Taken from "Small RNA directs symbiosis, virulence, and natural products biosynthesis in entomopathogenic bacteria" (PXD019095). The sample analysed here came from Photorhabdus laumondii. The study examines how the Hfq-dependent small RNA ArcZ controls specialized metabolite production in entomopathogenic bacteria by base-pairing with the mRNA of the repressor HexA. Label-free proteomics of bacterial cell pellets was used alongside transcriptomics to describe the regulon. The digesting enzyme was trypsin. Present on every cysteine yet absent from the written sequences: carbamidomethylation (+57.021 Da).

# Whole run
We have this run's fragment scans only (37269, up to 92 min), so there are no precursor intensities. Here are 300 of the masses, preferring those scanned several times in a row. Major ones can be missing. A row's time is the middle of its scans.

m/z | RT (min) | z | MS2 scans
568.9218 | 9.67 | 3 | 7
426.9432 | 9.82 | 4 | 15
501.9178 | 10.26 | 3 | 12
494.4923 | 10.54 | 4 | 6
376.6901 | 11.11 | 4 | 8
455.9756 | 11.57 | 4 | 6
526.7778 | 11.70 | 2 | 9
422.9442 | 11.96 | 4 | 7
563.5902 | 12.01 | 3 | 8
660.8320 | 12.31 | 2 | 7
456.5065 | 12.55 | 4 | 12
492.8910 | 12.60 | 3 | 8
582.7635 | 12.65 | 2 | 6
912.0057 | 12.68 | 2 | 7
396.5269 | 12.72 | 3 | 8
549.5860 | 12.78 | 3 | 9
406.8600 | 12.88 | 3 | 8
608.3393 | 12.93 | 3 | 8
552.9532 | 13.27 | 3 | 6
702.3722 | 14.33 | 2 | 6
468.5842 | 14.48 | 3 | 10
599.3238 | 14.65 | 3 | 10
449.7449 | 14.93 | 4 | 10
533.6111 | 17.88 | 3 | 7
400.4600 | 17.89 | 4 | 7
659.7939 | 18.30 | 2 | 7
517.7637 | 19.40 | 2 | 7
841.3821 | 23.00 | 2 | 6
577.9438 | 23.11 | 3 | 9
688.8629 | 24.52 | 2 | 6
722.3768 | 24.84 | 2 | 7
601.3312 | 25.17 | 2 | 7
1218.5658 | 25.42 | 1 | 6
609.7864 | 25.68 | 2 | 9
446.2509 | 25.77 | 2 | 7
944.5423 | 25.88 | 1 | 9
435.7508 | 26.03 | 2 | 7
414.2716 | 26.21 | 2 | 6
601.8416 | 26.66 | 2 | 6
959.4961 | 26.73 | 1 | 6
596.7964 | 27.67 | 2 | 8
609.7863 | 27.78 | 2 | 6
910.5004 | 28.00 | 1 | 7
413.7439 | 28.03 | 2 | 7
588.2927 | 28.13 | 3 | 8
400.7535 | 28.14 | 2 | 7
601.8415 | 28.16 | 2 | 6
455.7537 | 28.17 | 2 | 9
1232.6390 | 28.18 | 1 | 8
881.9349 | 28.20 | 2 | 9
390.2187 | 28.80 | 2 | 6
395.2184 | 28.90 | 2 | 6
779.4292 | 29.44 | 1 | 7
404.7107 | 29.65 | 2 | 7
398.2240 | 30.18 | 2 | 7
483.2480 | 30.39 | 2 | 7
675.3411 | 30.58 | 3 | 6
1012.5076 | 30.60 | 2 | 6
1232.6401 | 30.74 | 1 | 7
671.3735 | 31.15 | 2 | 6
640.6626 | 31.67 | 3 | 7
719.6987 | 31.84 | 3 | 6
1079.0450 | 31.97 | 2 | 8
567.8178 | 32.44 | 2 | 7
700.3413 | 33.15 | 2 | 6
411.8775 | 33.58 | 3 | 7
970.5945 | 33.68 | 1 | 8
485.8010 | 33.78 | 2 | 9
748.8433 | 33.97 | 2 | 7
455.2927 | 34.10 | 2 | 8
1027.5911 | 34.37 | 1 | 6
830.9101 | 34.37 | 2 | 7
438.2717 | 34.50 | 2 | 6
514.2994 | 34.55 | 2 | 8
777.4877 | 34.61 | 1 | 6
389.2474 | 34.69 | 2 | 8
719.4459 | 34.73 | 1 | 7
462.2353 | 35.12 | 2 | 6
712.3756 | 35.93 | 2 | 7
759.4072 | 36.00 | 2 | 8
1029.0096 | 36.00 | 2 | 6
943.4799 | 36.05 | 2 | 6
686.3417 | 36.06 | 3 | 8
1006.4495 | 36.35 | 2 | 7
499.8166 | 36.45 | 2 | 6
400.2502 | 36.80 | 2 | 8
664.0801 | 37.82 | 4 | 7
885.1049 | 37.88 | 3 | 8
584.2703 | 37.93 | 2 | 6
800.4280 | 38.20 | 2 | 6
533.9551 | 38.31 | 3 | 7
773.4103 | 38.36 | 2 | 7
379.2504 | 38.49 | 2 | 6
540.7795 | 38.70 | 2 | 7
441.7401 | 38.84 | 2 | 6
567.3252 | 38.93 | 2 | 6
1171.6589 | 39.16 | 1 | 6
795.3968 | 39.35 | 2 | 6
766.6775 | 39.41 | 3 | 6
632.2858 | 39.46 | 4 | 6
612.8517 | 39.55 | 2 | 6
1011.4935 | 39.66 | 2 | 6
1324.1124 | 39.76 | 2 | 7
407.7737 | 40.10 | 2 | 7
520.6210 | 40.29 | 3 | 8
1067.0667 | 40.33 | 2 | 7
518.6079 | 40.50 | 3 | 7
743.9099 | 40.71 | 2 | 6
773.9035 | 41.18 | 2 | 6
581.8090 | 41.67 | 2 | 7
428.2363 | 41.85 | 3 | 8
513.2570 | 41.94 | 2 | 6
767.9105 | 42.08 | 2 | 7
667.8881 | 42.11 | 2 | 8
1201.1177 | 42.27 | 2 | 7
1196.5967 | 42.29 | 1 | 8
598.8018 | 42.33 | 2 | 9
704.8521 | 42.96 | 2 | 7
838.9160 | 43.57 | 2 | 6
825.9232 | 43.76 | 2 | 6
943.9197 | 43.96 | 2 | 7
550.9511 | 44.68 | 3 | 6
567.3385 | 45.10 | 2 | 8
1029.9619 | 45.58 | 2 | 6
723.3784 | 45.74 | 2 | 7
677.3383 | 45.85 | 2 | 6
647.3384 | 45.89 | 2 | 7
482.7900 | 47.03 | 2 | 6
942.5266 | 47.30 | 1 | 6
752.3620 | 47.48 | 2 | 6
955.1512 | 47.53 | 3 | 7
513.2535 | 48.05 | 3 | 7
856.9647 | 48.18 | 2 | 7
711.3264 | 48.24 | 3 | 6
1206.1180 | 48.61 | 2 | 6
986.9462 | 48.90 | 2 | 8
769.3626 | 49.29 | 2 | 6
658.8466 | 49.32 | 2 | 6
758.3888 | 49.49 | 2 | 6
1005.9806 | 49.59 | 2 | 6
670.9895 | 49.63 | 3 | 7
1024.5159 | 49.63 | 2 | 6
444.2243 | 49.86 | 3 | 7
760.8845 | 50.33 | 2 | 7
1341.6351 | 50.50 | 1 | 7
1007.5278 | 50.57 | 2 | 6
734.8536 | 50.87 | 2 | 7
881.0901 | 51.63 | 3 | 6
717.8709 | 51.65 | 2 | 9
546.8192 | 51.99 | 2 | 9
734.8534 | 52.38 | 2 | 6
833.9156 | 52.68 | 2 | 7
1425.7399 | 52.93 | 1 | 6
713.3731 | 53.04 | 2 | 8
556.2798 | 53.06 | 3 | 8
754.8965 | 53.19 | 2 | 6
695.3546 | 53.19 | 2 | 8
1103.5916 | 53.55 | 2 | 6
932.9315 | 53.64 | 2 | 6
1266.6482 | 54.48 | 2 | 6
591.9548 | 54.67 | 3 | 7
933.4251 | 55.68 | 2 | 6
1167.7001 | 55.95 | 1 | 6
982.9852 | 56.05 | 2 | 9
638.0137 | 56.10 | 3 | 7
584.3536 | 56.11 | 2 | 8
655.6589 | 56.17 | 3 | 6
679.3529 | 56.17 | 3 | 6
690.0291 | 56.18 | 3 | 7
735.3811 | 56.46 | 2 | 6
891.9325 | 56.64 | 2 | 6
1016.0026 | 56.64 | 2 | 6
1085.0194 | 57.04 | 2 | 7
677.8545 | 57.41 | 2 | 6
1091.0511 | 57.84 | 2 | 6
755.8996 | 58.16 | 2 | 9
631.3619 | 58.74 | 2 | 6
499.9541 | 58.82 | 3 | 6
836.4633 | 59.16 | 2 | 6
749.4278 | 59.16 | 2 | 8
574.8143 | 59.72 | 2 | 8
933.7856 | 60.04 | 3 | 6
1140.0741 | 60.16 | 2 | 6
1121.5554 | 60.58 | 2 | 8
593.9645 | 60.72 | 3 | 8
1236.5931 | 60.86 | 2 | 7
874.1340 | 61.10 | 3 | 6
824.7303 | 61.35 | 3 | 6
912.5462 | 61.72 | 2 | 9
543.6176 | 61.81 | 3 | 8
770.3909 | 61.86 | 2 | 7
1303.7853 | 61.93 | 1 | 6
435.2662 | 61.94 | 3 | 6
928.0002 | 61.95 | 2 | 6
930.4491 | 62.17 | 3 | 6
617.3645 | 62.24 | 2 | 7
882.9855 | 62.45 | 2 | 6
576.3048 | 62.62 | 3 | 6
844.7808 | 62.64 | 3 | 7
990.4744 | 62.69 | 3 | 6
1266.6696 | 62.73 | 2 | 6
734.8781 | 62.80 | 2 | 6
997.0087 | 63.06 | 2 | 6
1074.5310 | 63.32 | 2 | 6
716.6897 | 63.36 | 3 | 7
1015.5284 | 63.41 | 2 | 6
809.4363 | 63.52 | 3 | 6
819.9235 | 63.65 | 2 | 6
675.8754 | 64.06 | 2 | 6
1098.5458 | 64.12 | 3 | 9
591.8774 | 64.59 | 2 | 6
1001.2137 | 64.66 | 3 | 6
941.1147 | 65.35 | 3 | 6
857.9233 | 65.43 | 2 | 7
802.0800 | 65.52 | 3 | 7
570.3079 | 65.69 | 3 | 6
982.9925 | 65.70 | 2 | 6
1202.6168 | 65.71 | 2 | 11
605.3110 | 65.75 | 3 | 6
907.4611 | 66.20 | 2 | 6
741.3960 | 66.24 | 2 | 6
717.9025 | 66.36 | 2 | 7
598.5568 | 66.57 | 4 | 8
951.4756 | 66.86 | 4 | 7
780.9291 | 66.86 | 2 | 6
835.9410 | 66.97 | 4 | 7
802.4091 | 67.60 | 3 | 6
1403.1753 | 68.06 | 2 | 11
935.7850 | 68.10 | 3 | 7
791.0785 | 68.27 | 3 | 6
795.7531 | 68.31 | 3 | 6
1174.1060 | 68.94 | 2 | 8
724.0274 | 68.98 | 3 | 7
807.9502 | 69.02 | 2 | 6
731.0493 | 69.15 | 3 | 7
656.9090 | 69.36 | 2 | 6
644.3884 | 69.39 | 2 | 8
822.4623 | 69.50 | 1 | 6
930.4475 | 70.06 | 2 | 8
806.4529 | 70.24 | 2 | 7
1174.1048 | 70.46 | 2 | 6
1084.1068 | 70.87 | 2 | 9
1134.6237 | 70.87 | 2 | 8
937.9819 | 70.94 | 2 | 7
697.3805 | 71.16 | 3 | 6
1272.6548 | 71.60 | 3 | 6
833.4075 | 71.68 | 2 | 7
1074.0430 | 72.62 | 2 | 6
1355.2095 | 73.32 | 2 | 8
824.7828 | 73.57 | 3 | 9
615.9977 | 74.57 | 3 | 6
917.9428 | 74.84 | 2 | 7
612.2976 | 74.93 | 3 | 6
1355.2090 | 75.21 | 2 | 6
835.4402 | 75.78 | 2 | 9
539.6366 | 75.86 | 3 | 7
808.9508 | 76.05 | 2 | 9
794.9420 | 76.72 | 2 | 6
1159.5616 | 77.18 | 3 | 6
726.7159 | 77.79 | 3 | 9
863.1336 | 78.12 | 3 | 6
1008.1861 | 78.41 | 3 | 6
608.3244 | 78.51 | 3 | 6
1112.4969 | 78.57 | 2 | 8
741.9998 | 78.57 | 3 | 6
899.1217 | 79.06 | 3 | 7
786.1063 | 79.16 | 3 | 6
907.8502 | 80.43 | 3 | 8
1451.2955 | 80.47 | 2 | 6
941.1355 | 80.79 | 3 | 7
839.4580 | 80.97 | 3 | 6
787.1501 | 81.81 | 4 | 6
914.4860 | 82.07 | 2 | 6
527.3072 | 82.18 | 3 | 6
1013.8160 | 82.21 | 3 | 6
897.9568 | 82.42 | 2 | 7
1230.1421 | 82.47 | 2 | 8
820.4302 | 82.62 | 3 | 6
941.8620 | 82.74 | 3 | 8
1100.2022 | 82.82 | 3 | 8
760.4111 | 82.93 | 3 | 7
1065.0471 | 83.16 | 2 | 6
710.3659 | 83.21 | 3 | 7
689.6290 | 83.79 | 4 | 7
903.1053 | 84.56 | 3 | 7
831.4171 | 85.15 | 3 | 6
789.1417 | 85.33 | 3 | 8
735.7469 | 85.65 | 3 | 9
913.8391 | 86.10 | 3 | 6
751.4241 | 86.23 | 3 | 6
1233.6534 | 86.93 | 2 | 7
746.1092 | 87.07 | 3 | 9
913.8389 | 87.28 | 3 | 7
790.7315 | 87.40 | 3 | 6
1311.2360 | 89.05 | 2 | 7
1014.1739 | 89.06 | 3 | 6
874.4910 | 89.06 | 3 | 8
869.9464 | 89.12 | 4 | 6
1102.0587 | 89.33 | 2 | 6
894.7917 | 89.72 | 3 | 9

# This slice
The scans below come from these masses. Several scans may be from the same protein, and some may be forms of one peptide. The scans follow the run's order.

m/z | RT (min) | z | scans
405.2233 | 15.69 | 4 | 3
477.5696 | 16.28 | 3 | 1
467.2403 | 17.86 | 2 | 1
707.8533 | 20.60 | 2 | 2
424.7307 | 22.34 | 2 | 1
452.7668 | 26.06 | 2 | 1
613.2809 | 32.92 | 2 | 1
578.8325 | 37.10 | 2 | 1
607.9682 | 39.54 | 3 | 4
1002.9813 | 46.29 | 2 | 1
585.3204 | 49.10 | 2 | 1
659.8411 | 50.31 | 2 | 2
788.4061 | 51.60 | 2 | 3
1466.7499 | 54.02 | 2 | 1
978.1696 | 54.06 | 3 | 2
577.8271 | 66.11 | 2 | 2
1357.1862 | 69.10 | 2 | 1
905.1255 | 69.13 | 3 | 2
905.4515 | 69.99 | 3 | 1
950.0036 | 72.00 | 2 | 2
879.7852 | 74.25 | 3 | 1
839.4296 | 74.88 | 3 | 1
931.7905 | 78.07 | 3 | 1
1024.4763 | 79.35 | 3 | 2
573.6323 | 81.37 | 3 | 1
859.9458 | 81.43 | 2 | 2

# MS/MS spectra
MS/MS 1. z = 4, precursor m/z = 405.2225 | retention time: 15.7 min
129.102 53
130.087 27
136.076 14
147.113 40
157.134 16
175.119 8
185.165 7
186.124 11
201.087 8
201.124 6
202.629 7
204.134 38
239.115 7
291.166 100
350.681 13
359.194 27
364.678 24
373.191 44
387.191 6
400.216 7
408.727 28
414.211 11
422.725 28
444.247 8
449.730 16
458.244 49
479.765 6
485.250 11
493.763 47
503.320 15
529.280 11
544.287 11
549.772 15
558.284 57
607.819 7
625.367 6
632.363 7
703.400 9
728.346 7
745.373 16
Fragment matches: y1 +K = 147.113; b6 = 745.373; y1-H2O = 129.102; y1-NH3 = 130.087; b6-NH3 = 728.346; imm. Y = 136.076
Possible peptides:
1. GWYQPIVTENLGLK: 60%

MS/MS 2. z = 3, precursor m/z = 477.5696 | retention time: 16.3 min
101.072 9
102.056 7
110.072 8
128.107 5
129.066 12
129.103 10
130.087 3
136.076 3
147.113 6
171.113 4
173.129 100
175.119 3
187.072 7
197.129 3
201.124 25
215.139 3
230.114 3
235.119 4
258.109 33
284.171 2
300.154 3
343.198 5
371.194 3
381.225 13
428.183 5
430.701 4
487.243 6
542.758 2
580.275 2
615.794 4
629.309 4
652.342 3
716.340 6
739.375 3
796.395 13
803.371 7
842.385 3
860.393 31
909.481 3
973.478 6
Fragment matches: y1 +K = 147.113; y2 +H = 284.171; y3 +P = 381.225; y5 +TM[+15.9949] = 629.309; y6 +S = 716.340; y7 +S = 803.371; y8 +G = 860.393; y8^2 = 430.701; y9 +I = 973.478; y9^2 = 487.243; y11^2 +GE = 580.275; y12^2 +A = 615.794; b2 +TV = 201.124; y1-H2O = 129.103; y1-NH3 = 130.087; y6-CH4SO = 652.342; y7-CH4SO = 739.375; y8-CH4SO = 796.395; y8-H2O = 842.385; y9-CH4SO = 909.481; y10-H2O^2 = 542.758; a2 = 173.129; internal AG-CO = 101.072; internal AG = 129.066; internal VA = 171.113; internal GE = 187.072; internal PH = 235.119; internal AGE = 258.109; internal GEI = 300.154; internal AGEI = 371.194; imm. E = 102.056; imm. H = 110.072
Possible peptides:
1. TVAGEIGSSTM[+15.9949]PHK: 99%

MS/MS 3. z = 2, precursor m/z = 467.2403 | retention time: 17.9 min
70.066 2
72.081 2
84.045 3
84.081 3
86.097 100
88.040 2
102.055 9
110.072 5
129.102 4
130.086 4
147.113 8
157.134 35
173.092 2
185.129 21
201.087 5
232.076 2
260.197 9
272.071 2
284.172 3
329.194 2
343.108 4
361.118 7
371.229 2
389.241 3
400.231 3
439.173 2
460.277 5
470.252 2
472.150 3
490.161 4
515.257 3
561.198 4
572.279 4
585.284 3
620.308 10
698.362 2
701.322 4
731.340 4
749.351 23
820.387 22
Fragment matches: y1 +K = 147.113; y2 +I = 260.197; y3 +E = 389.241; y4 +A = 460.277; y5 +C = 620.308; y6 +E = 749.351; y7 +A = 820.387; b2 +LA = 185.129; y1-H2O = 129.102; y1-NH3 = 130.086; y3-H2O = 371.229; y6-H2O = 731.340; a2 = 157.134; internal AE-CO = 173.092; internal AE = 201.087; internal CA = 232.076; internal AEC-H2O = 343.108; internal AEC = 361.118; internal ECAE = 490.161; imm. E-H2O = 84.045; imm. K-NH3 = 84.081; imm. L/I = 86.097; imm. E = 102.055
Possible peptides:
1. LAECAEIK: 99%

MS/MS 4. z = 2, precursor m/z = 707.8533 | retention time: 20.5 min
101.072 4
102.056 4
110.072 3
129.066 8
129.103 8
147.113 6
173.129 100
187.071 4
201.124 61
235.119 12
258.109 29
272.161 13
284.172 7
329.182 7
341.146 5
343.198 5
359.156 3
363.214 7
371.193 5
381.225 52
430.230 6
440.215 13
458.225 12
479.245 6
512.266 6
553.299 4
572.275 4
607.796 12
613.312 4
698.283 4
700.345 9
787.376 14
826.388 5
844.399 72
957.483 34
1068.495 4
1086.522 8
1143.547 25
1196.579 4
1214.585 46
Relative to scan 2, the neutral mass is about 15.99 Da lighter. The peaks in common include scan 2's b2, y1, y2 and y3. Shifted by that mass: that scan's y5 to 613.312, y6 to 700.345, y7 to 787.376, y8 to 844.399, y9 to 957.483.
Fragment matches: y1 +K = 147.113; y2 +H = 284.172; y3 +P = 381.225; y4 +M = 512.266; y5 +T = 613.312; y6 +S = 700.345; y7 +S = 787.376; y8 +G = 844.399; y9 +I = 957.483; y9^2 = 479.245; y10 +E = 1086.522; y11 +G = 1143.547; y11^2 = 572.275; y12 +A = 1214.585; y12^2 = 607.796; b2 +TV = 201.124; b3 +A = 272.161; b4 +G = 329.182; b5 +E = 458.225; y1-H2O = 129.103; y3-H2O = 363.214; y8-H2O = 826.388; y12-H2O = 1196.579; b5-H2O = 440.215; b6-H2O = 553.299; a2 = 173.129; a5 = 430.230; internal AG-CO = 101.072; internal AG = 129.066; internal GE = 187.071; internal PH = 235.119; internal AGE = 258.109; internal AGEI = 371.193; imm. E = 102.056; imm. H = 110.072
Possible peptides:
1. TVAGEIGSSTMPHK: 99%

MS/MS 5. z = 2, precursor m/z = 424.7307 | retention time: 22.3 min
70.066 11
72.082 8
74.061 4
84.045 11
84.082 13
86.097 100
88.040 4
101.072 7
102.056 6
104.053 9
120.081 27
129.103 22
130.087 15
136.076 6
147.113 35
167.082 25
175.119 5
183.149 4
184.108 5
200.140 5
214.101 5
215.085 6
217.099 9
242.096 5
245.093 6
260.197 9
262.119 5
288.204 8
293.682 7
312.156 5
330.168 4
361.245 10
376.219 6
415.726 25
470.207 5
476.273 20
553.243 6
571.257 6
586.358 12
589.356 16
Fragment matches: y1 +K = 147.113; y2 +I = 260.197; y3 +T = 361.245; y4 +D = 476.273; y5 +I = 589.356; y1-H2O = 129.103; y1-NH3 = 130.087; b2-H2O = 242.096; b4-H2O = 470.207; b5-H2O = 571.257; a1 = 101.072; p-H2O^2 = 415.726; internal IDT-H2O = 312.156; internal IDT = 330.168; imm. T = 74.061; imm. Q-NH3 = 84.045; imm. K-NH3 = 84.082; imm. L/I = 86.097; imm. D = 88.040; imm. M = 104.053
Possible peptides:
1. QMIDTIK: 99%

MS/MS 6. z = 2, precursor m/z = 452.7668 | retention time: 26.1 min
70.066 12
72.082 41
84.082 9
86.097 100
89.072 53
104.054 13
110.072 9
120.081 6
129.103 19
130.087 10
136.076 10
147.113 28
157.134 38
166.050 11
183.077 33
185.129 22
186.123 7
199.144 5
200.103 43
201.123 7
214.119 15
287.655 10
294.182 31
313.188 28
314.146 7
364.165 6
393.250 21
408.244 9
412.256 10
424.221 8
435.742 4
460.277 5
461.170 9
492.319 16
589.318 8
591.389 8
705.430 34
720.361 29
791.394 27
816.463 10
Fragment matches: y1 +K = 147.113; y2 +F = 294.182; y3 +V = 393.250; y4 +V = 492.319; y5 +V = 591.389; y6 +N = 705.430; b2 +AQ = 200.103; b3 +N = 314.146; y1-H2O = 129.103; y1-NH3 = 130.087; y7-NH3 = 816.463; b2-NH3 = 183.077; internal NVV = 313.188; internal NVVV = 412.256; imm. V = 72.082; imm. K-NH3 = 84.082; imm. F = 120.081
Possible peptides:
1. AQNVVVFK: 99%

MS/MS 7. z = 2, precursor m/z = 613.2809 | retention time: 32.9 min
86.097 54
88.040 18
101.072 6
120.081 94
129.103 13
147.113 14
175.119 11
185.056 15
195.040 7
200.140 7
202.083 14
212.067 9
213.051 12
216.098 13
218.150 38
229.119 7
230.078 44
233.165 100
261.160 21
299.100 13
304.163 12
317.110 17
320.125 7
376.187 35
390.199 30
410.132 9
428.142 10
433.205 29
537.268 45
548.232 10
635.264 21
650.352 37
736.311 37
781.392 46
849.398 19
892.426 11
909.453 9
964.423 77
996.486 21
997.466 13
Fragment matches: y1 +K = 147.113; y2 +A = 218.150; y4 +GD = 390.199; y5 +F = 537.268; y6 +L = 650.352; y7 +M = 781.392; y8 +Q = 909.453; y9 +S = 996.486; b2 +DN = 230.078; b3 +S = 317.110; y1-H2O = 129.103; y2-H2O = 200.140; y8-NH3 = 892.426; b2-H2O = 212.067; b2-NH3 = 213.051; b3-H2O = 299.100; b4-NH3 = 428.142; a1 = 88.040; a2 = 202.083; internal SQ = 216.098; internal LF-CO = 233.165; internal LF = 261.160; internal FGD = 320.125; internal LFGD = 433.205; imm. L/I = 86.097; imm. Q = 101.072; imm. F = 120.081
Possible peptides:
1. DNSQMLFGDAK: 99%

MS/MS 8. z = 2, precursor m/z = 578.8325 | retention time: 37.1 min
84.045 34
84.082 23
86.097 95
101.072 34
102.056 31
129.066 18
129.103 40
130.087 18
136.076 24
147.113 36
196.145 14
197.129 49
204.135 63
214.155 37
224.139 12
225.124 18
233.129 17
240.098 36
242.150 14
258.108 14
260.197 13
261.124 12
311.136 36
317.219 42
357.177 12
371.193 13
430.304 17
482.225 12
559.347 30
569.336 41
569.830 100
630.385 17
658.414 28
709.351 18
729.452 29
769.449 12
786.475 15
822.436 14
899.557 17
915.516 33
Fragment matches: y1 +K = 147.113; y2 +G = 204.135; y3 +L = 317.219; y4 +I = 430.304; y5 +E = 559.347; y6 +V = 658.414; y7 +Q = 786.475; y8 +E = 915.516; b2 +QL = 242.150; b3 +E = 371.193; y1-H2O = 129.103; y1-NH3 = 130.087; y7-NH3 = 769.449; b2-H2O = 224.139; b2-NH3 = 225.124; b4-NH3 = 482.225; b6-H2O = 709.351; b7-H2O = 822.436; a1 = 101.072; a2 = 214.155; p-H2O^2 = 569.830; internal EQ-H2O = 240.098; internal EQ = 258.108; internal EQV = 357.177; imm. E-H2O = 84.045; imm. K-NH3 = 84.082; imm. L/I = 86.097; imm. E = 102.056
Possible peptides:
1. QLEQVEILGK: 99%

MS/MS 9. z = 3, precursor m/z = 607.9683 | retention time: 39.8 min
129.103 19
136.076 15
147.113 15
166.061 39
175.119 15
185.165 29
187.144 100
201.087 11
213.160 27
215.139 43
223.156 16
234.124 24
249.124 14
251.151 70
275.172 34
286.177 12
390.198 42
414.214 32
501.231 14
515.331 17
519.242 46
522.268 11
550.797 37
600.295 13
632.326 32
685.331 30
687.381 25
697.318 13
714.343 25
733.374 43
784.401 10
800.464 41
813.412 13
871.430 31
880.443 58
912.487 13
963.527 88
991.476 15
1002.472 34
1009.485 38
Fragment matches: no assignments
Possible peptides: unknown
Some peaks fit a peptide that may have been co-isolated: TLAEGQNVEFTIENGAK [z=3] - y1 = 147.113; b2 = 215.139; y3 = 275.172; b3 = 286.177; b6 = 600.295; b7 = 714.343; b8 = 813.412

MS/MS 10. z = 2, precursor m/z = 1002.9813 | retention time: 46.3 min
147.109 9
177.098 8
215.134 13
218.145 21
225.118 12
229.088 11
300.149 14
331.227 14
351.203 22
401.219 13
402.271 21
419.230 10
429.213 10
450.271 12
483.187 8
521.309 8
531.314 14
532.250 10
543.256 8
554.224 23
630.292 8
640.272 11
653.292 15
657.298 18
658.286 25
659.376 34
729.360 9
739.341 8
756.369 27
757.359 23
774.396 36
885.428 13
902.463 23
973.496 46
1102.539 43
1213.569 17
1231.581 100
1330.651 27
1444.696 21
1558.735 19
Fragment matches: y1 +K = 147.109; y2 +A = 218.145; y3 +L = 331.227; y4 +A = 402.271; y5 +E = 531.314; y7 +GA = 659.376; y9 +QD = 902.463; y10 +A = 973.496; y11 +E = 1102.539; y13 +VE = 1330.651; y14 +N = 1444.696; y15 +N = 1558.735; b3 +ELG = 300.149; b7 = 774.396; b11 = 1231.581; b2-H2O = 225.118; b4-H2O = 429.213; b5-H2O = 543.256; b6-H2O = 657.298; b6-NH3 = 658.286; b7-H2O = 756.369; b7-NH3 = 757.359; b8-H2O = 885.428; b11-H2O = 1213.569; a2 = 215.134
Possible peptides:
1. ELGFNNVEEAQDGAEALAK: 99%

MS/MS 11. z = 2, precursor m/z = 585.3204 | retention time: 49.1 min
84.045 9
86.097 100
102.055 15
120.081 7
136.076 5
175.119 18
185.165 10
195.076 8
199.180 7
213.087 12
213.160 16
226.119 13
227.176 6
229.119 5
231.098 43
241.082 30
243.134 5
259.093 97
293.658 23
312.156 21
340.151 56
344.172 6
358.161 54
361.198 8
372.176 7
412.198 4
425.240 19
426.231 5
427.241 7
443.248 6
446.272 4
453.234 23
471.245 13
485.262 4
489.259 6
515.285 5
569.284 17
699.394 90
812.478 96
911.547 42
Fragment matches: y1 +R = 175.119; y2 +W = 361.198; y3 +Q = 489.259; y4^2 +P = 293.658; y5 +L = 699.394; y6 +L = 812.478; y7 +V = 911.547; b2 +EE = 259.093; b3 +V = 358.161; b4 +L = 471.245; y2-NH3 = 344.172; y4-NH3 = 569.284; b2-H2O = 241.082; b3-H2O = 340.151; b4-H2O = 453.234; a1 = 102.055; a2 = 231.098; a4 = 443.248; internal VL-CO = 185.165; internal LL-CO = 199.180; internal VL = 213.160; internal PQ = 226.119; internal LL = 227.176; internal EV = 229.119; internal PQW = 412.198; imm. E-H2O = 84.045; imm. L/I = 86.097
Possible peptides:
1. EEVLLPQWR: 99%

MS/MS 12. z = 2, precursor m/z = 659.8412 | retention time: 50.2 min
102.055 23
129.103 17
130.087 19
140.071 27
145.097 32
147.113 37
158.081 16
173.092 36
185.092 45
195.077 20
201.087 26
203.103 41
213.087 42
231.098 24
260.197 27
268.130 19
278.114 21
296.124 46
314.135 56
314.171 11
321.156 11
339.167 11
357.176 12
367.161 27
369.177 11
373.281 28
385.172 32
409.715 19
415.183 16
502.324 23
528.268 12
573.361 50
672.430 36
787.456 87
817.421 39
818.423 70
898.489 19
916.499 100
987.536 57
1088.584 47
Fragment matches: y1 +K = 147.113; y2 +L = 260.197; y3 +L = 373.281; y4 +E = 502.324; y5 +A = 573.361; y6 +V = 672.430; y7 +D = 787.456; y8 +E = 916.499; y9 +A = 987.536; y10 +T = 1088.584; b2 +ET = 231.098; y1-H2O = 129.103; y1-NH3 = 130.087; y8-H2O = 898.489; b2-H2O = 213.087; b3-H2O = 314.135; b4-H2O = 385.172; a1 = 102.055; a2 = 203.103; internal TA-CO = 145.097; internal TA = 173.092; internal AE = 201.087; internal AEL = 314.171; internal AEDV = 415.183
Possible peptides:
1. ETTAEDVAELLK: 99%

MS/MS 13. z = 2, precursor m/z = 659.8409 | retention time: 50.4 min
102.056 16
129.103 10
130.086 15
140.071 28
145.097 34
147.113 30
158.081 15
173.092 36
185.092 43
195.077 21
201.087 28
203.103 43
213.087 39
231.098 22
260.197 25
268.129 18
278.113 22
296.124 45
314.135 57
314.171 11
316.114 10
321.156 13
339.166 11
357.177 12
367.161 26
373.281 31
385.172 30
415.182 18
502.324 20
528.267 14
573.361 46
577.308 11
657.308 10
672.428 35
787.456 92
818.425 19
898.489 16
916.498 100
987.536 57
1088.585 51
The same precursor as scan 12 and at about the same time. Recurring here: that scan's y3, y4, y5, y6, y7, y8, y9 and y10.
Fragment matches: y1 +K = 147.113; y2 +L = 260.197; y3 +L = 373.281; y4 +E = 502.324; y5 +A = 573.361; y6 +V = 672.428; y7 +D = 787.456; y8 +E = 916.498; y9 +A = 987.536; y10 +T = 1088.585; b2 +ET = 231.098; y1-H2O = 129.103; y1-NH3 = 130.086; y8-H2O = 898.489; b2-H2O = 213.087; b3-H2O = 314.135; b4-H2O = 385.172; a1 = 102.056; a2 = 203.103; internal TA-CO = 145.097; internal TA = 173.092; internal AE = 201.087; internal AEL = 314.171; internal AED = 316.114; internal AEDV = 415.182
Possible peptides:
1. ETTAEDVAELLK: 99%

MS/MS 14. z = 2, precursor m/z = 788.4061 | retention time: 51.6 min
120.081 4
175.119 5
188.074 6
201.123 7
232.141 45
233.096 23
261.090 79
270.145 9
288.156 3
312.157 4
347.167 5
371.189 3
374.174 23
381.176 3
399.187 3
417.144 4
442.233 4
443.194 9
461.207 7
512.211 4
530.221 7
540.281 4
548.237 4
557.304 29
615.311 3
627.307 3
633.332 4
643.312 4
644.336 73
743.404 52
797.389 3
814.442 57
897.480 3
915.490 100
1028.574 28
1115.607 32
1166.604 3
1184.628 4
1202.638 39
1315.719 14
Fragment matches: y1 +R = 175.119; y2 +G = 232.141; y3 +D = 347.167; y5 +PI = 557.304; y6 +S = 644.336; y7 +V = 743.404; y8 +A = 814.442; y9 +T = 915.490; y10 +L = 1028.574; y11 +S = 1115.607; y12 +S = 1202.638; y13 +L = 1315.719; b2 +ME = 261.090; b3 +L = 374.174; b4 +S = 461.207; b5 +S = 548.237; y5-NH3 = 540.281; y6-NH3 = 627.307; y9-H2O = 897.480; y12-H2O = 1184.628; b4-H2O = 443.194; b6-H2O = 643.312; a2 = 233.096; internal LS = 201.123; internal LSS-H2O = 270.145; internal LSS = 288.156
Possible peptides:
1. MELSSLTAVSPIDGR: 99%

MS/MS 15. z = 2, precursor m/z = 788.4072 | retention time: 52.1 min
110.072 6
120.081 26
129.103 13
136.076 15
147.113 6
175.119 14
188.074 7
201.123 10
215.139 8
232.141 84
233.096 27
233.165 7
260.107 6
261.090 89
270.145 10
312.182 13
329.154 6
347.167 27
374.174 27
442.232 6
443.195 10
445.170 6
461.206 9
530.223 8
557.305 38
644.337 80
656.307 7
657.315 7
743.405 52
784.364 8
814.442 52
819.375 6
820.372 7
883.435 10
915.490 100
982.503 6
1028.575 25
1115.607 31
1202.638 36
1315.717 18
Same precursor as scan 14 and at about the same time. The peaks in common include scan 14's y6, y7, y8, y9, y10, y11, y12 and y13.
Fragment matches: y1 +R = 175.119; y2 +G = 232.141; y3 +D = 347.167; y5 +PI = 557.305; y6 +S = 644.337; y7 +V = 743.405; y8 +A = 814.442; y9 +T = 915.490; y10 +L = 1028.575; y11 +S = 1115.607; y12 +S = 1202.638; y13 +L = 1315.717; b2 +ME = 261.090; b3 +L = 374.174; b4 +S = 461.206; y3-H2O = 329.154; b4-H2O = 443.195; b5-H2O = 530.223; a2 = 233.096; internal LS = 201.123; internal LT = 215.139
Possible peptides:
1. MELSSLTAVSPIDGR: 99%

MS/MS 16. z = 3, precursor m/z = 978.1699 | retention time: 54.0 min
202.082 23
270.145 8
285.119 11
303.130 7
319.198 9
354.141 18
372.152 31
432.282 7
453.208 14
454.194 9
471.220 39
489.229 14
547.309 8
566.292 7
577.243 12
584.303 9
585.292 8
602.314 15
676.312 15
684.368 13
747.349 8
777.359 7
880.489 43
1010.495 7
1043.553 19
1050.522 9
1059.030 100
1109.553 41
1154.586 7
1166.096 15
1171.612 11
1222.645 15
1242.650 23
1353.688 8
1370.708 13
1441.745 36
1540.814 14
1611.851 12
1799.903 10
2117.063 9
Fragment matches: y3 +TAK = 319.198; y4 +I = 432.282; y5 +D = 547.309; y6 +H = 684.368; y8 +PV = 880.489; y9 +Y = 1043.553; y10 +Q = 1171.612; y11 +A = 1242.650; y12 +Q = 1370.708; y13 +A = 1441.745; y14 +V = 1540.814; y15 +A = 1611.851; y17 +GM = 1799.903; y19^2 +GY = 1010.495; y20 +P = 2117.063; y20^2 = 1059.030; y21^2 +T = 1109.553; y22^2 +I = 1166.096; y23^2 +I = 1222.645; b2 +NS = 202.082; b3 +T = 303.130; b5 +SV = 489.229; b6 +I = 602.314; y10-NH3 = 1154.586; y12-NH3 = 1353.688; y20-NH3^2 = 1050.522; b3-H2O = 285.119; b4-H2O = 372.152; b5-H2O = 471.220; b6-H2O = 584.303; b6-NH3 = 585.292; internal PGYGMA = 577.243
Possible peptides:
1. NSTSVIITPGYGMAVAQAQYPVHDITAK: 99%

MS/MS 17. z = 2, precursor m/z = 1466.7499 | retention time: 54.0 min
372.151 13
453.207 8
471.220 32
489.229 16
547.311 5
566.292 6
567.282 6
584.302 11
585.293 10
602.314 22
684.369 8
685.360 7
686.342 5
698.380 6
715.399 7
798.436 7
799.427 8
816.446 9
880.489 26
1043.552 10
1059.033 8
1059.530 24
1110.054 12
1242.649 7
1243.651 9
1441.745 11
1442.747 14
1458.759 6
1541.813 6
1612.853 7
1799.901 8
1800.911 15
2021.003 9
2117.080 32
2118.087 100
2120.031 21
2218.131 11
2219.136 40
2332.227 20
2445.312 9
Same neutral mass as scan 16, in a different charge state and at about the same time. Recurring here: scan 16's y5, y6, y8, y9, y11, y13, y17 and y20^2.
Fragment matches: y5 = 547.311; y6 +H = 684.369; y8 +PV = 880.489; y9 +Y = 1043.552; y11 +AQ = 1242.649; y13 +AQ = 1441.745; y17 = 1799.901; y20^2 +PGY = 1059.033; b5 = 489.229; b6 +I = 602.314; b7 +I = 715.399; b8 +T = 816.446; b4-H2O = 372.151; b5-H2O = 471.220; b6-H2O = 584.302; b6-NH3 = 585.293; b7-NH3 = 698.380; b8-H2O = 798.436; b8-NH3 = 799.427; y6+i = 685.360; y11+i = 1243.651; y13+i = 1442.747; y17+i = 1800.911
Possible peptides:
1. NSTSVIITPGYGMAVAQAQYPVHDITAK: 90%

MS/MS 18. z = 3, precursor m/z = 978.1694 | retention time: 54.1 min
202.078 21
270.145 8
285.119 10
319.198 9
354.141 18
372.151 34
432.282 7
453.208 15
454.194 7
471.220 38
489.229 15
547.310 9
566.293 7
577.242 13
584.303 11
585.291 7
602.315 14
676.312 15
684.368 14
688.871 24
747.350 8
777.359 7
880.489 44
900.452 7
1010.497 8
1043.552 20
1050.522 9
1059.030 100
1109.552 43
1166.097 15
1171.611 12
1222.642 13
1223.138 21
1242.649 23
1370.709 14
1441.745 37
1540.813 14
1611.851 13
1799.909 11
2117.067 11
Same neutral mass as scan 17, in a different charge state and at about the same time. Recurring here: scan 17's y5, y6, y8, y9, y11, y13, y17 and y20^2.
Fragment matches: y3 +TAK = 319.198; y4 +I = 432.282; y5 +D = 547.310; y6 +H = 684.368; y8 +PV = 880.489; y9 +Y = 1043.552; y10 +Q = 1171.611; y11 +A = 1242.649; y12 +Q = 1370.709; y13 +A = 1441.745; y14 +V = 1540.813; y15 +A = 1611.851; y17 +GM = 1799.909; y17^2 = 900.452; y19^2 +GY = 1010.497; y20 +P = 2117.067; y20^2 = 1059.030; y21^2 +T = 1109.552; y22^2 +I = 1166.097; y23^2 +I = 1222.642; b5 = 489.229; b6 +I = 602.315; y20-NH3^2 = 1050.522; b3-H2O = 285.119; b4-H2O = 372.151; b5-H2O = 471.220; b6-H2O = 584.303; b6-NH3 = 585.291; internal PGYGMA = 577.242; y23^2+i = 1223.138
Possible peptides:
1. NSTSVIITPGYGMAVAQAQYPVHDITAK: 99%

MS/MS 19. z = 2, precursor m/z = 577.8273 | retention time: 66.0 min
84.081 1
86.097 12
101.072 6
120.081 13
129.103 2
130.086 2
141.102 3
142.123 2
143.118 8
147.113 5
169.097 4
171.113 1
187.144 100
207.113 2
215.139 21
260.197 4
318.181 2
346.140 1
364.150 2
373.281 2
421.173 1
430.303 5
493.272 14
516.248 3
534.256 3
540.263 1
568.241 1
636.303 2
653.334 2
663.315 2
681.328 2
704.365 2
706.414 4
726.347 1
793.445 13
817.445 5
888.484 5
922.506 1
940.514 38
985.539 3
Fragment matches: y1 +K = 147.113; y2 +L = 260.197; y3 +L = 373.281; y4 +G = 430.303; y6 +EF = 706.414; y7 +S = 793.445; y8 +F = 940.514; b2 +TI = 215.139; y1-H2O = 129.103; y1-NH3 = 130.086; y8-H2O = 922.506; a2 = 187.144; internal FGL = 318.181; internal FSE-H2O = 346.140; internal FSE = 364.150; internal SEFG = 421.173; imm. K-NH3 = 84.081; imm. L/I = 86.097; imm. F = 120.081
Possible peptides:
1. TIFSEFGLLK: 99%
Probable co-eluting peptide: GIPALEEWLK [z=2] - b2 = 171.113; y5 = 704.365; y6 = 817.445; y7 = 888.484; y8 = 985.539

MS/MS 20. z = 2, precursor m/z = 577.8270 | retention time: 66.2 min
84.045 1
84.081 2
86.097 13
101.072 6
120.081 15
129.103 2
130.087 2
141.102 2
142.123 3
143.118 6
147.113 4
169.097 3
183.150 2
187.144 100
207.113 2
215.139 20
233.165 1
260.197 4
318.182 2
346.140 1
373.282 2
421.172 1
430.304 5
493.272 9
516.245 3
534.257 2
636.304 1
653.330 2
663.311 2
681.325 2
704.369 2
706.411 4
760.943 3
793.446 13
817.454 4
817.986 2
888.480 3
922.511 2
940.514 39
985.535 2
The same precursor as scan 19 and at about the same time. The peaks in common include scan 19's b2, y1, y2, y3, y4, y6, y7 and y8.
Fragment matches: y1 +K = 147.113; y2 +L = 260.197; y3 +L = 373.282; y4 +G = 430.304; y6 +EF = 706.411; y7 +S = 793.446; y8 +F = 940.514; b2 +TI = 215.139; y1-H2O = 129.103; y1-NH3 = 130.087; y8-H2O = 922.511; a2 = 187.144; internal FGL = 318.182; internal SEFG = 421.172; imm. E-H2O = 84.045; imm. K-NH3 = 84.081; imm. L/I = 86.097; imm. F = 120.081
Possible peptides:
1. TIFSEFGLLK: 99%
Probable co-eluting peptide: GIPALEEWLK [z=2] - y5 = 704.369; y6 = 817.454; y7 = 888.480; y8 = 985.535

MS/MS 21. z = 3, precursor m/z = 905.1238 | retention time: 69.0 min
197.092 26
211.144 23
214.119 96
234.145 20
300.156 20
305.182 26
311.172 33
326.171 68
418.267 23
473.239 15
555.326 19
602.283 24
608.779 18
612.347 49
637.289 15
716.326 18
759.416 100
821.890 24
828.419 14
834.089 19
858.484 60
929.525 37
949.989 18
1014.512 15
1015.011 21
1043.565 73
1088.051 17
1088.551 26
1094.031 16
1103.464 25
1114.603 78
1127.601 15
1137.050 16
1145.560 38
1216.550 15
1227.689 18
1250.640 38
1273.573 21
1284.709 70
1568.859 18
Fragment matches: y2 +SK = 234.145; y3 +A = 305.182; y4 +L = 418.267; y5 +H = 555.326; y6 +G = 612.347; y7 +F = 759.416; y8 +V = 858.484; y9 +A = 929.525; y10 +N = 1043.565; y11 +A = 1114.603; y12 +L = 1227.689; y13 +G = 1284.709; y16 +GNL = 1568.859; y19^2 +NSE = 949.989; y20^2 +E = 1014.512; y21^2 +F = 1088.051; y22^2 +D = 1145.560; y24^2 +PI = 1250.640; y24^3 = 834.089; b2 +VN = 214.119; b3 +P = 311.172; y22-NH3^2 = 1137.050; b2-NH3 = 197.092; internal PI = 211.144; internal PID = 326.171; internal PIDF = 473.239; internal PIDFE = 602.283; internal PIDFEN = 716.326; y20^2+i = 1015.011; y21^2+i = 1088.551
Possible peptides:
1. VNPIDFENSEGNLGLANAVFGHLASK: 99%

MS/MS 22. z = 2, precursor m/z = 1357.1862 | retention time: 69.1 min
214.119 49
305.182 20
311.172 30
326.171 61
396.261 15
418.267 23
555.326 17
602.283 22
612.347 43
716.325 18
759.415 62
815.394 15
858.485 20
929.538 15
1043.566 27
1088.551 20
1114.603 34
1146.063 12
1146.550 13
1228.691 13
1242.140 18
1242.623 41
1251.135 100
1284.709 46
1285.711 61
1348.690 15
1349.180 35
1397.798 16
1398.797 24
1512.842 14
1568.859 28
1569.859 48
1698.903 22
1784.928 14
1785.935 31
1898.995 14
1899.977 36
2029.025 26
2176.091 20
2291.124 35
Same neutral mass as scan 21, at another charge and at about the same time. Shared peaks include that scan's y5, y6, y7, y8, y10, y11, y13 and y16.
Fragment matches: y3 +ASK = 305.182; y4 +L = 418.267; y5 +H = 555.326; y6 +G = 612.347; y7 +F = 759.415; y8 +V = 858.485; y10 +NA = 1043.566; y11 +A = 1114.603; y13 +GL = 1284.709; y14 +L = 1397.798; y16 +GN = 1568.859; y18 +SE = 1784.928; b2 +VN = 214.119; b3 +P = 311.172; b7 = 815.394; internal PID = 326.171; internal PIDFE = 602.283; internal PIDFEN = 716.325; y13+i = 1285.711; y14+i = 1398.797; y16+i = 1569.859
Possible peptides:
1. VNPIDFENSEGNLGLANAVFGHLASK: 99%

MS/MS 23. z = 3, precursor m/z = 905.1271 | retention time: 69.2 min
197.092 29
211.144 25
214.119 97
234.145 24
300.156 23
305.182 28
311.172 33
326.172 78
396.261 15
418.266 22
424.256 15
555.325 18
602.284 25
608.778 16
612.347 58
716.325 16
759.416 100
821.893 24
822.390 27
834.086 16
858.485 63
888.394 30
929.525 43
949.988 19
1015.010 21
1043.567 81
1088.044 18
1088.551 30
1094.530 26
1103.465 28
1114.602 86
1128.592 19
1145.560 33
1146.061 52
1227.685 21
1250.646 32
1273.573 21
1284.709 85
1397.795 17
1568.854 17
Same neutral mass as scan 22, in a different charge state and at about the same time. Shared peaks include that scan's y6, y7, y8, y10, y11, y13, y14 and y16.
Fragment matches: y2 +SK = 234.145; y3 +A = 305.182; y4 +L = 418.266; y5 +H = 555.325; y6 +G = 612.347; y7 +F = 759.416; y8 +V = 858.485; y9 +A = 929.525; y10 +N = 1043.567; y11 +A = 1114.602; y12 +L = 1227.685; y13 +G = 1284.709; y14 +L = 1397.795; y16 +GN = 1568.854; y19^2 +NSE = 949.988; y21^2 +FE = 1088.044; y22^2 +D = 1145.560; y24^3 +PI = 834.086; b2 +VN = 214.119; b3 +P = 311.172; b4 +I = 424.256; b2-NH3 = 197.092; a4 = 396.261; internal PI = 211.144; internal PID = 326.172; internal PIDFE = 602.284; internal PIDFEN = 716.325; y21^2+i = 1088.551; y22^2+i = 1146.061
Possible peptides:
1. VNPIDFENSEGNLGLANAVFGHLASK: 99%

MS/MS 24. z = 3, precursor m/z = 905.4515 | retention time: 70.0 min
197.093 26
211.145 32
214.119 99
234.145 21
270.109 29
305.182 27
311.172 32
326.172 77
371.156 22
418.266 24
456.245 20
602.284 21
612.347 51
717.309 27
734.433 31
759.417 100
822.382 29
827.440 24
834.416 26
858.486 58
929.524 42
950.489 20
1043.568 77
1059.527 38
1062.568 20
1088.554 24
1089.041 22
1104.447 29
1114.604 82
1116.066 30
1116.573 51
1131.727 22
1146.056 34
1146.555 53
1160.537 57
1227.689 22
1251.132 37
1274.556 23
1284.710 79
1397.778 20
Relative to scan 23, the neutral mass is about 0.97 Da heavier. Recurring here: scan 23's y6, y7, y8, y9, y10, y11, y12 and y13. Moved by the same mass, divided by the ion's charge: that scan's y19^2 to 950.489, y22^2 to 1146.056, y24^3 to 834.416.
Fragment matches: y2 +SK = 234.145; y3 +A = 305.182; y4 +L = 418.266; y6 +GH = 612.347; y7 +F = 759.417; y8 +V = 858.486; y9 +A = 929.524; y10 +N = 1043.568; y11 +A = 1114.604; y12 +L = 1227.689; y13 +G = 1284.710; y19^2 = 950.489; y22^2 +DFE = 1146.056; y24^2 +PI = 1251.132; y24^3 = 834.416; b2 +VN = 214.119; b3 +P = 311.172; b2-NH3 = 197.093; internal PI = 211.145; internal PID = 326.172; internal PIDFE = 602.284; internal PIDFEN[+0.9840] = 717.309; y22^2+i = 1146.555
Possible peptides:
1. VNPIDFEN[+0.9840]SEGNLGLANAVFGHLASK: 55%
2. VNPIDFENSEGN[+0.9840]LGLANAVFGHLASK: 40%

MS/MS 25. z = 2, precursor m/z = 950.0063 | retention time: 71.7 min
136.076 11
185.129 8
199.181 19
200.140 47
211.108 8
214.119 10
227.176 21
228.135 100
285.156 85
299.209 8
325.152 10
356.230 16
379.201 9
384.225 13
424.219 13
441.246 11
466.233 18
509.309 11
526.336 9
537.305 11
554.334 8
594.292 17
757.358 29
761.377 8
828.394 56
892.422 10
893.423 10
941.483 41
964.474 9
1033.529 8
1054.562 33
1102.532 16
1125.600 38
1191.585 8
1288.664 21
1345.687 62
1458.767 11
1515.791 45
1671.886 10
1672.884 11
Fragment matches: y3 +TMK = 379.201; y4 +S = 466.233; y5 +Q = 594.292; y6 +Y = 757.358; y7 +A = 828.394; y8 +I = 941.483; y9 +L = 1054.562; y10 +A = 1125.600; y11 +Y = 1288.664; y12 +G = 1345.687; y13 +L = 1458.767; y14 +G = 1515.791; y16 +GV = 1671.886; b2 +NL = 228.135; b3 +G = 285.156; b4 +V = 384.225; b5 +G = 441.246; b6 +L = 554.334; b2-NH3 = 211.108; b5-NH3 = 424.219; b6-NH3 = 537.305; a2 = 200.140; a4 = 356.230; a6 = 526.336; internal AL = 185.129; internal LI-CO = 199.181; internal GVG = 214.119; internal LI = 227.176; imm. Y = 136.076; y16+i = 1672.884
Possible peptides:
1. NLGVGLGYALIAYQSTMK: 99%

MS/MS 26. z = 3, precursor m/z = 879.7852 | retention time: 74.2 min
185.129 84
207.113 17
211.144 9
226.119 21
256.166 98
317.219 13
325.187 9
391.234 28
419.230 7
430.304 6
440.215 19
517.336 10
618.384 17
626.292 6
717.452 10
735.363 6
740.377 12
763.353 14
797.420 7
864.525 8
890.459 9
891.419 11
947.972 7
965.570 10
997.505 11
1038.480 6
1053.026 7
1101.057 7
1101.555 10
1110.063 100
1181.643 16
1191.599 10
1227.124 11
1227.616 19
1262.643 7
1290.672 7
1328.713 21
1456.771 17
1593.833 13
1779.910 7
Fragment matches: y3 +GIK = 317.219; y4 +L = 430.304; y5 +S = 517.336; y6 +T = 618.384; y7 +V = 717.452; y8 +F = 864.525; y9 +T = 965.570; y11 +SE = 1181.643; y12 +F = 1328.713; y13 +Q = 1456.771; y14 +H = 1593.833; y14^2 = 797.420; y15 +W = 1779.910; y15^2 = 890.459; y16^2 +D = 947.972; y17^2 +V = 997.505; y19^2 +PQ = 1110.063; y20^2 +Y = 1191.599; y21^2 +A = 1227.124; y22^2 +A = 1262.643; b2 +IA = 185.129; b3 +A = 256.166; b4 +Y = 419.230; y18-NH3^2 = 1053.026; y19-H2O^2 = 1101.057; y19-NH3^2 = 1101.555; a4 = 391.234; internal PQ = 226.119; internal PQV = 325.187; internal PQVD = 440.215; internal PQVDW = 626.292; internal PQVDWH = 763.353; y21^2+i = 1227.616
Possible peptides:
1. IAAYPQVDWHQFSETFVTSLGIK: 99%

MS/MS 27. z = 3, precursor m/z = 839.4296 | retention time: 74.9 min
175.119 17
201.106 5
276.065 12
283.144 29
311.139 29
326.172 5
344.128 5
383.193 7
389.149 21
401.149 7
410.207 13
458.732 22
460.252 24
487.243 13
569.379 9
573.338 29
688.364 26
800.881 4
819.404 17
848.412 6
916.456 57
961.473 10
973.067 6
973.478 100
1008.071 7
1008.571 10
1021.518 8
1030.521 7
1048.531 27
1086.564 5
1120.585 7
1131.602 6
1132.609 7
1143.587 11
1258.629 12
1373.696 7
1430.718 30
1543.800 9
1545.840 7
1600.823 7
Fragment matches: y1 +R = 175.119; y4 +GLD = 460.252; y5 +I = 573.338; y6 +D = 688.364; y7 +M = 819.404; y8 +P = 916.456; y8^2 = 458.732; y9 +G = 973.478; y9^2 = 487.243; y10 +I = 1086.564; y11 +G = 1143.587; b2 +YF = 311.139; b3 +V = 410.207; b7 = 848.412; b9 +LS = 1048.531; b12 +PLD = 1373.696; b13 +G = 1430.718; b14 +I = 1543.800; b15 +G = 1600.823; b9-H2O = 1030.521; a2 = 283.144; p^2 = 1258.629; internal PLD = 326.172; internal PMD = 344.128; internal PLDG = 383.193; internal GPMD = 401.149
Possible peptides:
1. YFVLMGHLSPLDGIGPMDIGLDR: 99%

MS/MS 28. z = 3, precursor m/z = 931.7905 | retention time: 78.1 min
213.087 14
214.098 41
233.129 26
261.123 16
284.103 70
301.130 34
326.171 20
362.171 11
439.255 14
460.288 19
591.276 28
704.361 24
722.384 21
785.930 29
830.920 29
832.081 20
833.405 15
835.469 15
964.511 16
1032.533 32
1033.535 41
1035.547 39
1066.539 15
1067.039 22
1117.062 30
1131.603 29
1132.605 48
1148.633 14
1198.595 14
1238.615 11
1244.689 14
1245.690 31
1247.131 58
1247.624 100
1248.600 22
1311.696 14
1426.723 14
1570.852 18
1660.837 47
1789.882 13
Fragment matches: y4 = 460.288; y6 +FD = 722.384; y7 +L = 835.469; y8 +E = 964.511; y9 +A = 1035.547; y10 +I = 1148.633; y11 +Y = 1311.696; y12 +D = 1426.723; y14 +PH = 1660.837; y14^2 = 830.920; y15 +E = 1789.882; y18^2 +TQI = 1066.539; y19^2 +T = 1117.062; y20^2 +Y = 1198.595; y21^2 +P = 1247.131; b2 +WN = 301.130; y10-NH3 = 1131.603; y21-NH3^2 = 1238.615; b2-NH3 = 284.103; internal PY-CO = 233.129; internal PY = 261.123; internal PYT = 362.171; y18^2+i = 1067.039; y21^2+i = 1247.624
Possible peptides:
1. WNPYTTQIEPHDYIAELFDTIAR: 99%
Probable co-eluting peptide: SGFPDLLVNTLLATEDR [z=2] - y5 = 591.276; y6 = 704.361; y9 = 1032.533; y11 = 1244.689

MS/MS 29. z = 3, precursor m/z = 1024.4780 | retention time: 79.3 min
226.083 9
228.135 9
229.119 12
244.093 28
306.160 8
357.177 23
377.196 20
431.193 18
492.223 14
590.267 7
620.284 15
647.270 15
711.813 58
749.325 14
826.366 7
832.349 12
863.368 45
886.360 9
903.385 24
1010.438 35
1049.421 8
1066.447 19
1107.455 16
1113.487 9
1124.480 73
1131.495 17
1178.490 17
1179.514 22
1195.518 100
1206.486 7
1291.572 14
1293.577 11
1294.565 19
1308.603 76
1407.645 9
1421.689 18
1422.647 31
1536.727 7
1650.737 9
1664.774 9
Fragment matches: y2 +MR = 306.160; y3 +A = 377.196; y4 +D = 492.223; y5 +Q = 620.284; y6 +E = 749.325; y7 +N = 863.368; y8 +F = 1010.438; y9 +N = 1124.480; y10 +A = 1195.518; y11 +I = 1308.603; y12 +I = 1421.689; y14 +NE = 1664.774; b2 +EV = 229.119; b11 = 1131.495; b12 +Y = 1294.565; b13 +L = 1407.645; b15 +NE = 1650.737; y9-NH3 = 1107.455; y10-NH3 = 1178.490; y11-NH3 = 1291.572; b11-H2O = 1113.487; internal NE-H2O = 226.083; internal LN = 228.135; internal NE = 244.093; internal LNE = 357.177; internal PAFD = 431.193; internal PAFDTD = 647.270
Possible peptides:
1. EVPAFDTDANAYLNEIIANFNEQDAMR: 99%

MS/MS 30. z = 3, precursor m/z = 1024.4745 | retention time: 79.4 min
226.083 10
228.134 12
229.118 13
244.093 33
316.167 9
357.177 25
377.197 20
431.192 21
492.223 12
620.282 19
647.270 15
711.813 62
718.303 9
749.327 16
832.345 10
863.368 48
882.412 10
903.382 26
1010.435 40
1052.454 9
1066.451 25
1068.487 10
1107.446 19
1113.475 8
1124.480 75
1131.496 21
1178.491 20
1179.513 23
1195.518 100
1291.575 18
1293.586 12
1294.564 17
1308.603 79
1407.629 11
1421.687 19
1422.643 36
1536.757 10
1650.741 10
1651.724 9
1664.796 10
The same precursor as scan 29 and at about the same time. Recurring here: scan 29's y5, y6, y7, y8, y9, y10, y11 and y12.
Fragment matches: y3 +AMR = 377.197; y4 +D = 492.223; y5 +Q = 620.282; y6 +E = 749.327; y7 +N = 863.368; y8 +F = 1010.435; y9 +N = 1124.480; y10 +A = 1195.518; y11 +I = 1308.603; y12 +I = 1421.687; b2 +EV = 229.118; b11 = 1131.496; b12 +Y = 1294.564; b15 +LNE = 1650.741; y9-NH3 = 1107.446; y10-NH3 = 1178.491; y11-NH3 = 1291.575; internal NE-H2O = 226.083; internal LN = 228.134; internal NE = 244.093; internal PAF = 316.167; internal LNE = 357.177; internal PAFD = 431.192; internal PAFDTD = 647.270; y10-NH3+i = 1179.513; b15+i = 1651.724
Possible peptides:
1. EVPAFDTDANAYLNEIIANFNEQDAMR: 99%

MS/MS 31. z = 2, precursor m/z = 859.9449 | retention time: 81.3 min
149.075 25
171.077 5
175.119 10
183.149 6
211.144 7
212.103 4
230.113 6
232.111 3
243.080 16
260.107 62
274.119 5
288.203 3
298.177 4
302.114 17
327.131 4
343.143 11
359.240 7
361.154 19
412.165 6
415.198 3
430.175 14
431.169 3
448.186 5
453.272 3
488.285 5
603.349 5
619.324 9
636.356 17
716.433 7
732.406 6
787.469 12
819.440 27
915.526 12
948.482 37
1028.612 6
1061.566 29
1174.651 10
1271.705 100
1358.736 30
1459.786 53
Fragment matches: y1 +R = 175.119; y2 +L = 288.203; y3 +A = 359.240; y4 +E = 488.285; y5 +M = 619.324; y6 +L = 732.406; y7 +S = 819.440; y8 +E = 948.482; y9 +L = 1061.566; y10 +L = 1174.651; y11 +P = 1271.705; y11^2 = 636.356; y12 +S = 1358.736; y13 +T = 1459.786; b2 +MQ = 260.107; b3 +T = 361.154; b4 +S = 448.186; b2-NH3 = 243.080; b3-H2O = 343.143; b4-H2O = 430.175; a2 = 232.111; internal PL-CO = 183.149; internal PL = 211.144; internal QT-H2O = 212.103; internal QT = 230.113; internal SPL = 298.177; internal PLLE = 453.272
Possible peptides:
1. MQTSPLLESLMEALR: 99%

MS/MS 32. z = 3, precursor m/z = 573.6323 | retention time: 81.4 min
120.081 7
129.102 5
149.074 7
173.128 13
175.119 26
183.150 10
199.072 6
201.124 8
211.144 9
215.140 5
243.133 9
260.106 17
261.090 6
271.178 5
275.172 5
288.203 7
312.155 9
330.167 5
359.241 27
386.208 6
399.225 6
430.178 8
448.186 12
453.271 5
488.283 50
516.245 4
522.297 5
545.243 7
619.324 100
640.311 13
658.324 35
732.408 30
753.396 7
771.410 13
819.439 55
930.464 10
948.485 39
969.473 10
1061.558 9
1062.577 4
Same neutral mass as scan 31, in a different charge state and at about the same time. The peaks in common include that scan's y2, y3, y4, y5, y6, y7, y8 and y9.
Fragment matches: y1 +R = 175.119; y2 +L = 288.203; y3 +A = 359.241; y4 +E = 488.283; y5 +M = 619.324; y6 +L = 732.408; y7 +S = 819.439; y8 +E = 948.485; y9 +L = 1061.558; b2 +MQ = 260.106; b4 +TS = 448.186; b5 +P = 545.243; b6 +L = 658.324; b7 +L = 771.410; y2-NH3 = 271.178; y8-H2O = 930.464; b4-H2O = 430.178; b6-H2O = 640.311; b7-H2O = 753.396; b9-H2O = 969.473; internal SL-CO = 173.128; internal PL-CO = 183.150; internal SL = 201.124; internal PL = 211.144; internal LE-CO = 215.140; internal LE = 243.133; internal ME = 261.090; internal LES-H2O = 312.155; internal LES = 330.167; internal TSPL = 399.225; internal PLLE = 453.271; y9+i = 1062.577
Possible peptides:
1. MQTSPLLESLMEALR: 99%

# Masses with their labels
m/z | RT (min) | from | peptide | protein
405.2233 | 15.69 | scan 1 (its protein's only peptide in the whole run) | GWYQPIVTENLGLK (uncertain) | SGNH/GDSL hydrolase family protein (A0A6L9JNS0), if the peptide is right (rests on one peptide)
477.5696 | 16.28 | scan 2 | TVAGEIGSSTM[+15.9949]PHK | purB
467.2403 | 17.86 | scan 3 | LAECAEIK | purB
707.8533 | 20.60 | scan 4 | TVAGEIGSSTMPHK | purB
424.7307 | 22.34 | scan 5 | QMIDTIK | purB
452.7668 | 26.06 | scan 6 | AQNVVVFK | pntB
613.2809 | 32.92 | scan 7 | DNSQMLFGDAK | pntB
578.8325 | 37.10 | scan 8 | QLEQVEILGK | purB
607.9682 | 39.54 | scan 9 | unknown | -
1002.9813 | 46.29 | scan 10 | ELGFNNVEEAQDGAEALAK | cheY
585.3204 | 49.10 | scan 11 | EEVLLPQWR | purB
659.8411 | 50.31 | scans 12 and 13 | ETTAEDVAELLK | pntB
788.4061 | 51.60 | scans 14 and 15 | MELSSLTAVSPIDGR | purB
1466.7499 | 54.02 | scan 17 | NSTSVIITPGYGMAVAQAQYPVHDITAK | pntB
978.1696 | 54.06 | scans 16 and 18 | NSTSVIITPGYGMAVAQAQYPVHDITAK | pntB
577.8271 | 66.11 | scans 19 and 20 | TIFSEFGLLK | purB
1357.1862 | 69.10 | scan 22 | VNPIDFENSEGNLGLANAVFGHLASK | purB
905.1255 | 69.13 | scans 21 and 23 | VNPIDFENSEGNLGLANAVFGHLASK | purB
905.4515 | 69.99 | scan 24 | VNPIDFEN[+0.9840]SEGNLGLANAVFGHLASK (site uncertain) | purB
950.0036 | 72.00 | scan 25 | NLGVGLGYALIAYQSTMK | purB
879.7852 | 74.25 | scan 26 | IAAYPQVDWHQFSETFVTSLGIK | purB
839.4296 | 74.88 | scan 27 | YFVLMGHLSPLDGIGPMDIGLDR | recR
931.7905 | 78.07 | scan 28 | WNPYTTQIEPHDYIAELFDTIAR | purB
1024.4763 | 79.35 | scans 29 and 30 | EVPAFDTDANAYLNEIIANFNEQDAMR | purB
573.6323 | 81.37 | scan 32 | MQTSPLLESLMEALR | recR
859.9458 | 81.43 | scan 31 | MQTSPLLESLMEALR | recR

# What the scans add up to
- Scans 2, 3, 4, 5, 8, 11, 14, 15, 19, 20, 21, 22, 23, 24, 25, 26, 28, 29 and 30: 12 peptides of Adenylosuccinate lyase (purB, Q7N3B3). These scans cover residues 1-15, 25-34, 47-81, 140-155, 197-206, 218-263, 288-327 and 345-362 of its 456 residues.
- Scans 6, 7, 12, 13, 16, 17 and 18: 4 peptides of NAD(P) transhydrogenase subunit beta (pntB, A0A6L9JL88). These scans cover residues 293-332, 417-424 and 442-452 of its 462 residues.
- Scans 27, 31 and 32: 2 peptides of Recombination protein RecR (recR, Q7N0P2). These scans cover residues 1-15 and 105-127 of its 201 residues.